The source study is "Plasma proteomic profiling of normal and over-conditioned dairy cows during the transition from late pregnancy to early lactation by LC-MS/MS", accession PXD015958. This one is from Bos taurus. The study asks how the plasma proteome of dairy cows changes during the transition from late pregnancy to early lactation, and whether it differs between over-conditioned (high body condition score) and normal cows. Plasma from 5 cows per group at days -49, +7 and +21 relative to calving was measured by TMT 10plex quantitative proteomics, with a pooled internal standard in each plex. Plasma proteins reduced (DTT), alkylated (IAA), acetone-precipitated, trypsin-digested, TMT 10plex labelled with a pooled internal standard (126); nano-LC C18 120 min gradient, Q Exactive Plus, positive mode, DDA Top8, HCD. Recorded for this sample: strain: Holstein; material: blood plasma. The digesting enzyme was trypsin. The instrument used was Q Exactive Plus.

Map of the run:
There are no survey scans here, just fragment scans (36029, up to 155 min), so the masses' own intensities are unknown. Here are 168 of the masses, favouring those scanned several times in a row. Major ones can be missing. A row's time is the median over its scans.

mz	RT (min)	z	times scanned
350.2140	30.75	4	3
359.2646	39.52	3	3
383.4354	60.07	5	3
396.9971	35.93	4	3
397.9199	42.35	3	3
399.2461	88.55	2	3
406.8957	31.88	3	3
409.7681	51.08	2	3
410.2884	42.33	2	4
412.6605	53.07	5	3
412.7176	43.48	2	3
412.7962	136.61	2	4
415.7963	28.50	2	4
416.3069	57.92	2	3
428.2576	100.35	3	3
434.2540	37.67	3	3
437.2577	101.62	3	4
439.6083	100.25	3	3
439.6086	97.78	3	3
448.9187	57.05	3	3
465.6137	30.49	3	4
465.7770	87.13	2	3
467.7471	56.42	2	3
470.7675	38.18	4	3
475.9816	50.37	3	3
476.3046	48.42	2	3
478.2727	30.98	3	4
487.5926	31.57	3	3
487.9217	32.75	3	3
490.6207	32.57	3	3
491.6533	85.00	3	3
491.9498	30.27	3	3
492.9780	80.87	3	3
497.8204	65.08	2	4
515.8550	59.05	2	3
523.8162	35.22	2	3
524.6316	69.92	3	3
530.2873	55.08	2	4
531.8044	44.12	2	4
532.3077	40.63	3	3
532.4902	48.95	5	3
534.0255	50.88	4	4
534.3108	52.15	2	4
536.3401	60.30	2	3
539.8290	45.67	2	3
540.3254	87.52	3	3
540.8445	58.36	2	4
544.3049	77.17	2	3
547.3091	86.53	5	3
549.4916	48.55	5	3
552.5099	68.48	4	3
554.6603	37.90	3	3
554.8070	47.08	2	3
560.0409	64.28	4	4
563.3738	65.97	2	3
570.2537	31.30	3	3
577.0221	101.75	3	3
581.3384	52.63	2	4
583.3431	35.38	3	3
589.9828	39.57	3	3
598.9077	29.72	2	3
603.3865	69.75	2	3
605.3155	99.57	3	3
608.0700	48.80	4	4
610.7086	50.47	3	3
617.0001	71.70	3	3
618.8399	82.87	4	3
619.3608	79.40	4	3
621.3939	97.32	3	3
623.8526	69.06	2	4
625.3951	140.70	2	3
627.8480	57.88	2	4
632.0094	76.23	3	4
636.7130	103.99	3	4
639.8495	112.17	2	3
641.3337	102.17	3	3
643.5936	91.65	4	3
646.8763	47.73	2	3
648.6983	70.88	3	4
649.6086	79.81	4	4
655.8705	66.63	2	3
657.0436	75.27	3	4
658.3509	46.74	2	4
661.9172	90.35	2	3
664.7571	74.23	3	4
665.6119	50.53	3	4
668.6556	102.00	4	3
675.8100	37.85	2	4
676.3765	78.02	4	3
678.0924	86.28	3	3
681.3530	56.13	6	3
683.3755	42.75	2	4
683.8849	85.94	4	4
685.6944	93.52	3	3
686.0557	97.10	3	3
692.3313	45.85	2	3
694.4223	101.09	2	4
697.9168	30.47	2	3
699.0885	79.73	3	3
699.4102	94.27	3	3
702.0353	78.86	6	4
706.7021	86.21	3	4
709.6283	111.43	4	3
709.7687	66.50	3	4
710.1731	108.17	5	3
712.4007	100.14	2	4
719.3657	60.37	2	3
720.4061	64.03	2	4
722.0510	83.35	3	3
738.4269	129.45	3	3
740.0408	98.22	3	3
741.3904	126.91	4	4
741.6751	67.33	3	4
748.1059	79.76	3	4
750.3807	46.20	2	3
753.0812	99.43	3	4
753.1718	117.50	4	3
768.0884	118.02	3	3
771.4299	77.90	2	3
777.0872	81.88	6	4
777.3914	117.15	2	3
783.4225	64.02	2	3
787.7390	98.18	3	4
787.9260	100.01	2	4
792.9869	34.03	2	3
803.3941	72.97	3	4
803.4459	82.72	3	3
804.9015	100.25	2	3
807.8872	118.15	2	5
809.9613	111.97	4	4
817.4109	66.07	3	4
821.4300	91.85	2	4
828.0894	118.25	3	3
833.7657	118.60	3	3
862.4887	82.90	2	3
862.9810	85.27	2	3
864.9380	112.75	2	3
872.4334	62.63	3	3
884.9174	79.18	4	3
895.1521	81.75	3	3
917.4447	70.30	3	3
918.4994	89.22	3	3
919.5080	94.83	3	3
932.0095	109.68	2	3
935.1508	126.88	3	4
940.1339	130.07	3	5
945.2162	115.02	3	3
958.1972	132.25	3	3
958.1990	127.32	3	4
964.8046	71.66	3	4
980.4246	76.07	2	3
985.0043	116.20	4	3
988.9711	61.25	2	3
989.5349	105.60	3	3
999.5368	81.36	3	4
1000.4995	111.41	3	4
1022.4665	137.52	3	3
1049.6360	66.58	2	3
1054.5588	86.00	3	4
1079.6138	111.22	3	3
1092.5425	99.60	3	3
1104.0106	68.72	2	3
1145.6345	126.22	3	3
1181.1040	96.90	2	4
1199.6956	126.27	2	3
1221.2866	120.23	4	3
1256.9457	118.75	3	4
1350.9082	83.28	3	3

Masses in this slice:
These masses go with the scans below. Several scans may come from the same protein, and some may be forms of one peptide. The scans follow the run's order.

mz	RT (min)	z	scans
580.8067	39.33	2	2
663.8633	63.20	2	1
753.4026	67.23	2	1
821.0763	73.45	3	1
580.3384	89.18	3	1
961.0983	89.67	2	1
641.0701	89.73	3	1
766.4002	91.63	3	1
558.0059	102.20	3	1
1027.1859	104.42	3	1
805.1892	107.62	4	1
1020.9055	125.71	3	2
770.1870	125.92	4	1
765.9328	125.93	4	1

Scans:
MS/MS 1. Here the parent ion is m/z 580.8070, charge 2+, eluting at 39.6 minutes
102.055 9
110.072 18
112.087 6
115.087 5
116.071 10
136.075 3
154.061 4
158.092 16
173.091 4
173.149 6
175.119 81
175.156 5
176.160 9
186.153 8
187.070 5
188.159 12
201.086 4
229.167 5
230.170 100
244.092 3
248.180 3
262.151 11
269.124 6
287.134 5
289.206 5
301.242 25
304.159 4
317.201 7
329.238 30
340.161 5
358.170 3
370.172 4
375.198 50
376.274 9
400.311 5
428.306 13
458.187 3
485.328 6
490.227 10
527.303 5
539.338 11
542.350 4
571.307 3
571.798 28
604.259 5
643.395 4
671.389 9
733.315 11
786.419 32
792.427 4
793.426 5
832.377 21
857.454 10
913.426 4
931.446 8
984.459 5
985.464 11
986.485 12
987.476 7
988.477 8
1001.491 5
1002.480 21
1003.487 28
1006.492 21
Explained peaks: y1 (175.119), y2 (304.159), y3 (375.198), y4 (490.227), y7 (733.315), y8 (832.377), b1 (329.238), b2 (428.306), b3 (485.328), b4 (542.350), b5 (671.389), b6 (786.419), b7 (857.454), y1-NH3 (158.092), y2-NH3 (287.134), y3-NH3 (358.170), a1 (301.242), a2 (400.311), a5 (643.395), parent-H2O^2 (571.798), internal AE-CO (173.091), internal GE (187.070), internal AE (201.086), internal GGE (244.092), imm. E (102.055), imm. R-NH3 (112.087), whole tag (230.170)
Peptide: [+229.1629]-VVGGEDAER
ID confidence: 99%

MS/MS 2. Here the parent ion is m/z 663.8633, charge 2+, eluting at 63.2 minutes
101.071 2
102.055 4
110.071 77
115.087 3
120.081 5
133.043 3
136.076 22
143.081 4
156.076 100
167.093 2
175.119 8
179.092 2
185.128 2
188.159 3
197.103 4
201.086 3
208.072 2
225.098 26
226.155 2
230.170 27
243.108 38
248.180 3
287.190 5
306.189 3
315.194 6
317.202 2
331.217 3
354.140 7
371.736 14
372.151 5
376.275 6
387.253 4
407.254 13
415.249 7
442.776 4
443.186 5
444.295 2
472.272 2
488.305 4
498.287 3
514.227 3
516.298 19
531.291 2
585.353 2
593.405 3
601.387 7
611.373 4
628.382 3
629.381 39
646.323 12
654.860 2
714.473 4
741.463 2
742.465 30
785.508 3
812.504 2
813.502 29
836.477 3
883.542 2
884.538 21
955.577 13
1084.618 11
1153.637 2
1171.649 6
Explained peaks: y1 (156.076), y2 (243.108), y3 (372.151), y4 (443.186), y5 (514.227), b1 (287.190), b2 (415.249), b3 (516.298), b4 (629.381), b5 (742.465), b6 (813.502), b7 (884.538), b8 (955.577), b9 (1084.618), b10 (1171.649), y2-H2O (225.098), y3-H2O (354.140), b3-H2O (498.287), b4-H2O (611.373), b10-H2O (1153.637), a2 (387.253), a3 (488.305), a4 (601.387), a5 (714.473), a6 (785.508), parent-H2O^2 (654.860), internal AA-CO (115.087), internal AA (143.081), internal LA (185.128), internal AE (201.086), imm. Q (101.071), imm. E (102.055), imm. H (110.071), whole tag (230.170)
Peptide: [+229.1629]-GQTLLAAAESH
ID confidence: 99%

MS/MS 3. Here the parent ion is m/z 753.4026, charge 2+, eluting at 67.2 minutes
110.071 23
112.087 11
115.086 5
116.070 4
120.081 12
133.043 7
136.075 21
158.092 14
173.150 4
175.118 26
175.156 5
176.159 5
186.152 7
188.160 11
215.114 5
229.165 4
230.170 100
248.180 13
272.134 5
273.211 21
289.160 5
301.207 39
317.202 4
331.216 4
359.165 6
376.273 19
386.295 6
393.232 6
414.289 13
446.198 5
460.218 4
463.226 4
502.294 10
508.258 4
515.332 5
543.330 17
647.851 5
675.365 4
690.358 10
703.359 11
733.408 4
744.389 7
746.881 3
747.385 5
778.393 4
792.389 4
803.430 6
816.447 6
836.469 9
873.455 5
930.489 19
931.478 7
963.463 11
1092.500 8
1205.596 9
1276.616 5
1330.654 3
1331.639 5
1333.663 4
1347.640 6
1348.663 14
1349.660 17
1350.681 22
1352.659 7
Explained peaks: y3 (289.160), y8 (690.358), y9 (803.430), y10 (963.463), y11 (1092.500), y12 (1205.596), b1 (301.207), b2 (414.289), b3 (543.330), b4 (703.359), b5 (816.447), b6 (873.455), y3-NH3 (272.134), y4-NH3 (359.165), a1 (273.211), a2 (386.295), a3 (515.332), a4 (675.365), parent-H2O^2 (744.389), imm. R-NH3 (112.087), imm. C(cam) (133.043), whole tag (230.170)
Peptide: [+229.1629]-ALEC[+57.0215]LGSIGSRGG
ID confidence: 99%

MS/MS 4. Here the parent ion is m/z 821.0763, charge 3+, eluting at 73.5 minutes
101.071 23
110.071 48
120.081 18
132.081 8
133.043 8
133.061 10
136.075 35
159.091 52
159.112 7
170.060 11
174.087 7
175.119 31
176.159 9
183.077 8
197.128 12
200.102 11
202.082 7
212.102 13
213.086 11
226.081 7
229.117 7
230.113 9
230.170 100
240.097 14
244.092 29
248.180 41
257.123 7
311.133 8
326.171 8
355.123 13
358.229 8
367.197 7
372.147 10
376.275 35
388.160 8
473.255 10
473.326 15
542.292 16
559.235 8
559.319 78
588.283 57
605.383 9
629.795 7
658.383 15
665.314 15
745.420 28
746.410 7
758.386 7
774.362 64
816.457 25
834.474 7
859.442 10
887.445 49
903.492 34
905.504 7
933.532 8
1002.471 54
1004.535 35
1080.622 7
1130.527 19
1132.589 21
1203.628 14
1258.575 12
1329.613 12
Explained peaks: y1 (175.119), y5 (559.319), y6 (658.383), y7 (745.420), y8 (816.457), y9 (903.492), y10 (1004.535), y11 (1132.589), y12 (1203.628), b1 (358.229), b2 (473.255), b3 (588.283), b4 (774.362), b5 (887.445), b6 (1002.471), b7 (1130.527), b8 (1258.575), b9 (1329.613), y5-NH3 (542.292), internal VP (197.128), internal QA (200.102), internal QT-H2O (212.102), internal LD (229.117), internal QT (230.113), internal DQ (244.092), internal QQ (257.123), imm. Q (101.071), imm. W (159.091), whole tag (230.170)
Peptide: [+229.1629]-QDDWLDQQAQTSASVPTSVR
ID confidence: 99%

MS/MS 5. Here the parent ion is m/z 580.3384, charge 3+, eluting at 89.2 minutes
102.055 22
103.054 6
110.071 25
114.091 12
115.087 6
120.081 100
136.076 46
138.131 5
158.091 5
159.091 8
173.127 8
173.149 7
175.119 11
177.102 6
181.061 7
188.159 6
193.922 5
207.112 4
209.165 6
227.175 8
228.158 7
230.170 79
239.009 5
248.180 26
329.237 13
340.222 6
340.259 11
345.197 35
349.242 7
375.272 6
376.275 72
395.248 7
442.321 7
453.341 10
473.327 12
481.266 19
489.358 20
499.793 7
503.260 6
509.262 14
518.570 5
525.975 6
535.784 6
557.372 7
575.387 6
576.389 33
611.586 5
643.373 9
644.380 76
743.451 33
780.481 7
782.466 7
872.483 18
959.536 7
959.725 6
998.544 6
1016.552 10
Explained peaks: y1 (376.275), y2 (489.358), y3 (576.389), y5 (780.481), b1 (329.237), b2 (442.321), b4 (644.380), b5 (743.451), b6 (872.483), b7 (959.536), b8 (1016.552), b8-H2O (998.544), imm. E (102.055), imm. F (120.081), whole tag (230.170)
Peptide: [+229.1629]-VLSDVESGFSLK[+229.1629]
ID confidence: 99%

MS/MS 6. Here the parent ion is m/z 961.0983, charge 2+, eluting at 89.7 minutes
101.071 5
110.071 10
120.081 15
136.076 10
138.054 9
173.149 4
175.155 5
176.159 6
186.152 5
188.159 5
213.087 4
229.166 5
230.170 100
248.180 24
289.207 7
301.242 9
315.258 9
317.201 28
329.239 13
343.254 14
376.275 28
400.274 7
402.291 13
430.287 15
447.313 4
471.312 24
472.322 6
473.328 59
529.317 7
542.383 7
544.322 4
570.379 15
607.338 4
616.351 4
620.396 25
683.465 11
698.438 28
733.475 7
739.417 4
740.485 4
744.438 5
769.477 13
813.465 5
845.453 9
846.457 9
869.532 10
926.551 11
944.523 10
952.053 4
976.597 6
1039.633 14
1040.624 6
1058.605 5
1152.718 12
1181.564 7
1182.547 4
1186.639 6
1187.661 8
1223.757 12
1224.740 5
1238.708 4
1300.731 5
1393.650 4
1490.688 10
Explained peaks: y1 (376.275), y2 (473.328), y4 (698.438), y5 (769.477), b1 (343.254), b2 (471.312), b3 (570.379), b4 (683.465), b5 (740.485), b6 (869.532), b7 (926.551), b8 (1039.633), b9 (1152.718), b10 (1223.757), a1 (315.258), a3 (542.383), imm. Q (101.071), whole tag (230.170)
Peptide: [+229.1629]-LQVLGEGLLAPQPK[+229.1629]
ID confidence: 99%
Further peaks fit a co-eluting peptide: [+229.1629]-VAESTQVLELPFK[+229.1629], charge 2, m/z 960.07; its peaks: b2 (400.274), b3 (529.317), b4 (616.351), y3 (620.396), y4 (733.475), b6 (845.453), b7 (944.523)

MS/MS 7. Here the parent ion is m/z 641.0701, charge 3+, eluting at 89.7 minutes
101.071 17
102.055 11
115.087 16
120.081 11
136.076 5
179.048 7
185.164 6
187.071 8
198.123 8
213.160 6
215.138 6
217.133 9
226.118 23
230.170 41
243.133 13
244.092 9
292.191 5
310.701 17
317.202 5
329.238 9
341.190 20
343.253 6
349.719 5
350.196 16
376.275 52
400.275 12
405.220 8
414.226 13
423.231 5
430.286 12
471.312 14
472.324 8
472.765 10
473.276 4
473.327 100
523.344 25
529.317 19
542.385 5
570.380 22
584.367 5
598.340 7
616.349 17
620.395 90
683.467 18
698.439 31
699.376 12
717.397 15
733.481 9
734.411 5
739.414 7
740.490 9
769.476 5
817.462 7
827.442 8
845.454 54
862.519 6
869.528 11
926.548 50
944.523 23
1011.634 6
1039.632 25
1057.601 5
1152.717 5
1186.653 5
The same neutral mass as scan 6, at another charge and at about the same time. The peaks in common include scan 6's b6, b7, b8, b9, y1, y2, y4 and y5.
Explained peaks: y1 (376.275), y2 (473.327), y4 (698.439), y4^2 (349.719), y5 (769.476), b1 (343.253), b2 (471.312), b3 (570.380), b4 (683.467), b5 (740.490), b6 (869.528), b7 (926.548), b8 (1039.632), b9 (1152.717), a3 (542.385), a8 (1011.634), internal GEG (244.092), imm. Q (101.071), imm. E (102.055), whole tag (230.170)
Peptide: [+229.1629]-LQVLGEGLLAPQPK[+229.1629]
ID confidence: 99%
Further peaks fit a co-eluting peptide: [+229.1629]-VAESTQVLELPFK[+229.1629], charge 3, m/z 640.38; its peaks: b2 (400.275), y2 (523.344), b3 (529.317), b4 (616.349), y3 (620.395), b5 (717.397), y4 (733.481), b6 (845.454), y5 (862.519), b7 (944.523), b8 (1057.601), b9 (1186.653)

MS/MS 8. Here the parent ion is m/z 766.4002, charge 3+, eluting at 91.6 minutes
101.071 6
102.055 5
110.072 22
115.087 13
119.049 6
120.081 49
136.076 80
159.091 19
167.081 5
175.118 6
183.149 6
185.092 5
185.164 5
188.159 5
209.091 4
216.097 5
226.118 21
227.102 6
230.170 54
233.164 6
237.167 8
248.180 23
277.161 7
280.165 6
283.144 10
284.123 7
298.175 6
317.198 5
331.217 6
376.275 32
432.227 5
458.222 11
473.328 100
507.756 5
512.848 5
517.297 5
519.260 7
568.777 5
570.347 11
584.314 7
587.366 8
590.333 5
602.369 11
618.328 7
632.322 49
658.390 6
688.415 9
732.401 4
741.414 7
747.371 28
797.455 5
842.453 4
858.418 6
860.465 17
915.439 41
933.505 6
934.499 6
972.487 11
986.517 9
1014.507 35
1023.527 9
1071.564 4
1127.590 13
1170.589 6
Explained peaks: y1 (376.275), y2 (473.328), y2^2 (237.167), y3 (587.366), y4 (688.415), y6 (860.465), y7 (1023.527), y8 (1170.589), b1 (331.217), b2 (517.297), b3 (632.322), b5 (858.418), b6 (915.439), b7 (1014.507), b8 (1127.590), y3-NH3 (570.347), y6-H2O (842.453), a7 (986.517), internal PE-H2O (209.091), internal TN (216.097), internal PE (227.102), internal PEG (284.123), imm. E (102.055), imm. F (120.081), imm. Y (136.076), imm. W (159.091), whole tag (230.170)
Peptide: [+229.1629]-TWDPEGVIFYGDTNPK[+229.1629]
ID confidence: 99%

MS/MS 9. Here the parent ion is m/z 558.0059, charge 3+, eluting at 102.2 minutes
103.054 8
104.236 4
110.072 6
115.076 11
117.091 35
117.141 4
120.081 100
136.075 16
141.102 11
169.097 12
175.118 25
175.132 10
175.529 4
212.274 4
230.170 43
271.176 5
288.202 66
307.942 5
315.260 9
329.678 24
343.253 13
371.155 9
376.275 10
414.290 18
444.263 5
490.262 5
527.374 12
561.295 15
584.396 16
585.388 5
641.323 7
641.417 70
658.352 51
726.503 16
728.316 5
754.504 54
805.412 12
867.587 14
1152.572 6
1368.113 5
Explained peaks: y1 (175.118), y2 (288.202), y4 (490.262), y5 (561.295), y6 (658.352), y6^2 (329.678), y7 (805.412), b1 (343.253), b2 (414.290), b3 (527.374), b4 (584.396), b5 (641.417), b6 (754.504), b7 (867.587), y2-NH3 (271.176), y6-NH3 (641.323), a1 (315.260), a6 (726.503), internal PA-CO (141.102), internal PA (169.097), internal PASD (371.155), imm. F (120.081), whole tag (230.170)
Peptide: [+229.1629]-IALGGLLFPASDLR
ID confidence: 99%

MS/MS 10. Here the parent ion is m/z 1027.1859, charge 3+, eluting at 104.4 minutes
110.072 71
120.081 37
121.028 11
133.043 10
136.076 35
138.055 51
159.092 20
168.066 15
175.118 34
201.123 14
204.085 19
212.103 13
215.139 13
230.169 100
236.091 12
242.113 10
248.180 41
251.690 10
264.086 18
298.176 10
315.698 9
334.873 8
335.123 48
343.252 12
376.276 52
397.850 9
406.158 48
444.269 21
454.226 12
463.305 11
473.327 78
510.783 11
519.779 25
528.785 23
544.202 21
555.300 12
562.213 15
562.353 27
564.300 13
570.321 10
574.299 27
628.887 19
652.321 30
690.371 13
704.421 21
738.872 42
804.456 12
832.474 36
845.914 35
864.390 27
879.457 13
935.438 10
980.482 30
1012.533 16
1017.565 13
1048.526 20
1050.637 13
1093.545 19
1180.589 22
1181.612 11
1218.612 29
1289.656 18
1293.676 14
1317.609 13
Explained peaks: y1 (175.118), y5 (652.321), y7 (864.390), y8 (935.438), y9 (1048.526), y11 (1218.612), y12 (1289.656), b2 (444.269), b4 (704.421), b5 (832.474), b7^2 (528.785), b8^2 (564.300), b11^2 (738.872), b13^2 (845.914), b7-H2O^2 (519.779), b8-H2O^2 (555.300), imm. H (110.072), imm. F (120.081), imm. C(cam) (133.043), whole tag (230.169)
Peptide: [+229.1629]-VDIFQHSAFSDVDVAGIIAPDAFVC[+57.0215]R with an M+1 precursor
ID confidence: 99%

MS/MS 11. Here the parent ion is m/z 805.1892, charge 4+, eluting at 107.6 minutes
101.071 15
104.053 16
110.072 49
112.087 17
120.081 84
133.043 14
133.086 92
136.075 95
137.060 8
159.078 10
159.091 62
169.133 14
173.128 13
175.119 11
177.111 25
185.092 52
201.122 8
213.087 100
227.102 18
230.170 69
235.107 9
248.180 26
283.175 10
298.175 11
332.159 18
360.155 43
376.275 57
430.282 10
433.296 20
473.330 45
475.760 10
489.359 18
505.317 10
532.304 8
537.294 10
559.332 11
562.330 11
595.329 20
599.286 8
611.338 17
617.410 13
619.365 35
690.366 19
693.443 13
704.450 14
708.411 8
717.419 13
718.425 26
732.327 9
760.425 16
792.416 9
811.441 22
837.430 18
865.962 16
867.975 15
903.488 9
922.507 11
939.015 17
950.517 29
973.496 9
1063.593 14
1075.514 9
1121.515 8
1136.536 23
Explained peaks: y1 (376.275), y2 (505.317), y3 (619.365), y4 (718.425), b6 (973.496), b12^2 (811.441), b13^2 (867.975), b14^2 (903.488), b15^2 (939.015), imm. Q (101.071), imm. H (110.072), imm. F (120.081), imm. C(cam) (133.043), imm. W (159.091), whole tag (230.170)
Peptide: [+229.1629]-GQFPWQVLLHGEIAAFC[+57.0215]GGSIVNEK[+229.1629] with an M+2 precursor
ID confidence: 80%

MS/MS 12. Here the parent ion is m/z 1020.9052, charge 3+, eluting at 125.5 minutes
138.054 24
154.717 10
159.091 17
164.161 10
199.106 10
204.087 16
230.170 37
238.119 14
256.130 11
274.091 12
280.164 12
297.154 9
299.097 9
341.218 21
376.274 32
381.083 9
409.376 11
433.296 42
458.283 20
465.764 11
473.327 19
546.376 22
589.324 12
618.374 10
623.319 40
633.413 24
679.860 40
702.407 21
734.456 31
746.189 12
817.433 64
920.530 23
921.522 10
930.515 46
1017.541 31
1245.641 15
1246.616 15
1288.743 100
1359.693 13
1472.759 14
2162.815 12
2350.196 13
Explained peaks: y1 (376.274), y2 (433.296), y3 (546.376), y4 (633.413), y5 (734.456), y6 (920.530), y10 (1288.743), b2 (458.283), b3 (589.324), b4 (702.407), b5 (817.433), b6 (930.515), b7 (1017.541), b9 (1245.641), internal PT (199.106), internal PTG-H2O (238.119), internal PTG (256.130), internal NLL (341.218), imm. W (159.091), whole tag (230.170)
Peptide: [+229.1629]-LDMLDLSNNLLTTVPTGLWTSLGK[+229.1629]
ID confidence: 99%

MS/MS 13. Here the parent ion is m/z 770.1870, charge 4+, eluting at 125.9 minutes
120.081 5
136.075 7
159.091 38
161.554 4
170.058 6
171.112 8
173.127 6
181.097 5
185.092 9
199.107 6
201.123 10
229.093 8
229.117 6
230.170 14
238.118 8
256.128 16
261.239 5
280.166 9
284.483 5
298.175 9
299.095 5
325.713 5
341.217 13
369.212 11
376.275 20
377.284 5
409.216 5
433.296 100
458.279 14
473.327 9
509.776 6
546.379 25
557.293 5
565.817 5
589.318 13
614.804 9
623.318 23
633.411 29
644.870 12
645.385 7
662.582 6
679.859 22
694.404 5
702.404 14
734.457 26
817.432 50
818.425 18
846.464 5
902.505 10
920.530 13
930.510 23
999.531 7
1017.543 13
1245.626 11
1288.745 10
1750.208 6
Explained peaks: y1 (376.275), y2 (433.296), y3 (546.379), y4 (633.411), y5 (734.457), y6 (920.530), b2 (458.279), b3 (589.318), b4 (702.404), b5 (817.432), b6 (930.510), b7 (1017.543), b9 (1245.626), b7-H2O (999.531), internal GL (171.112), internal LS-CO (173.127), internal LS (201.123), internal NN (229.093), internal LD (229.117), internal NLL (341.217), imm. W (159.091), whole tag (230.170)
Peptide: [+229.1629]-LDMLDLSNNLLTTVP[+15.9949]TGLWTSLGK[+229.1629] with an M+1 precursor
ID confidence: 85%
Next best: [+229.1629]-LDMLDLSNNLLTTVPTGLW[+15.9949]TSLGK[+229.1629] with an M+1 precursor (5%)
The doubt is over which residue is modified.

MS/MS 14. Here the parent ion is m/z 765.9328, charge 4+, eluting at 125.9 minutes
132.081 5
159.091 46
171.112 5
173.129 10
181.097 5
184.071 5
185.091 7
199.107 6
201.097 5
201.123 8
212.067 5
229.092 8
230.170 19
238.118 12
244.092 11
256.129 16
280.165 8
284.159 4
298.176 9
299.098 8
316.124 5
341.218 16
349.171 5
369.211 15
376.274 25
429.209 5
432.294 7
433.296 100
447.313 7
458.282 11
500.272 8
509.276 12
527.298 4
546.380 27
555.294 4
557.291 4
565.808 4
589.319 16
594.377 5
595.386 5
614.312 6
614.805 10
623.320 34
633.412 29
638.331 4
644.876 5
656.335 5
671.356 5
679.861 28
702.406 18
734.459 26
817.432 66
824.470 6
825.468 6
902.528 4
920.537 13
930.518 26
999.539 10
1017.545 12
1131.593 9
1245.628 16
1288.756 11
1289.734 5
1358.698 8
The same neutral mass as scan 12, in a different charge state and at about the same time. Recurring here: scan 12's b9, y1, y2, y3, y4, y5, y6 and y10.
Explained peaks: y1 (376.274), y2 (433.296), y3 (546.380), y4 (633.412), y5 (734.459), y6 (920.537), y10 (1288.756), y10^2 (644.876), b2 (458.282), b3 (589.319), b4 (702.406), b5 (817.432), b6 (930.518), b7 (1017.545), b8 (1131.593), b9 (1245.628), b10 (1358.698), y6-H2O (902.528), b7-H2O (999.539), internal GL (171.112), internal LS-CO (173.129), internal PT-H2O (181.097), internal PT (199.107), internal NN-CO (201.097), internal LS (201.123), internal NN (229.092), internal PTG-H2O (238.118), internal PTG (256.129), internal TVP-H2O (280.165), internal TVP (298.176), internal SNN (316.124), internal NLL (341.218), internal PTGL (369.211), internal LSNN (429.209), internal PTGLW (555.294), internal PTGLWT (656.335), imm. W (159.091), whole tag (230.170)
Peptide: [+229.1629]-LDMLDLSNNLLTTVPTGLWTSLGK[+229.1629]
ID confidence: 99%

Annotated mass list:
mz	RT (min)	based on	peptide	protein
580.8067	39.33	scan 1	[+229.1629]-VVGGEDAER	F9
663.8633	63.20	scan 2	[+229.1629]-GQTLLAAAESH	LRG1
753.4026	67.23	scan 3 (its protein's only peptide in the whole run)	[+229.1629]-ALEC[+57.0215]LGSIGSRGG	Ig heavy chain variable region (A0A6B9SBI8) (rests on one peptide)
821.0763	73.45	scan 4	[+229.1629]-QDDWLDQQAQTSASVPTSVR	SHBG
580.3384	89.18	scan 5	[+229.1629]-VLSDVESGFSLK[+229.1629]	KLKB1
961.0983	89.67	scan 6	[+229.1629]-LQVLGEGLLAPQPK[+229.1629]	LRG1
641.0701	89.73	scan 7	[+229.1629]-LQVLGEGLLAPQPK[+229.1629]	LRG1
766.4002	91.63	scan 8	[+229.1629]-TWDPEGVIFYGDTNPK[+229.1629]	SHBG
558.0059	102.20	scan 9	[+229.1629]-IALGGLLFPASDLR	SHBG
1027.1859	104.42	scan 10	[+229.1629]-VDIFQHSAFSDVDVAGIIAPDAFVC[+57.0215]R with an M+1 precursor	KLKB1
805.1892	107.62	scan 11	[+229.1629]-GQFPWQVLLHGEIAAFC[+57.0215]GGSIVNEK[+229.1629] with an M+2 precursor (uncertain)	F9, if the peptide is right
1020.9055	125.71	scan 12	[+229.1629]-LDMLDLSNNLLTTVPTGLWTSLGK[+229.1629]	LRG1
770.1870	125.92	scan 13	[+229.1629]-LDMLDLSNNLLTTVP[+15.9949]TGLWTSLGK[+229.1629] with an M+1 precursor (site uncertain)	LRG1
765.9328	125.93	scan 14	[+229.1629]-LDMLDLSNNLLTTVPTGLWTSLGK[+229.1629]	LRG1

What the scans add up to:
- Scans 2, 6, 7, 12, 13 and 14: 3 peptides of Leucine rich alpha-2-glycoprotein 1 (LRG1, A0AAA9TBW3). These scans cover residues 236-249, 274-297 and 349-359 of its 359 residues.
- Scans 4, 8 and 9: 3 peptides of Sex hormone-binding globulin (SHBG, F6PWN7). These scans cover residues 100-115, 193-206 and 219-238 of its 425 residues.
- Scans 5 and 10: 2 peptides of Plasma kallikrein (KLKB1, Q2KJ63). These scans cover residues 181-192 and 203-228 of its 636 residues.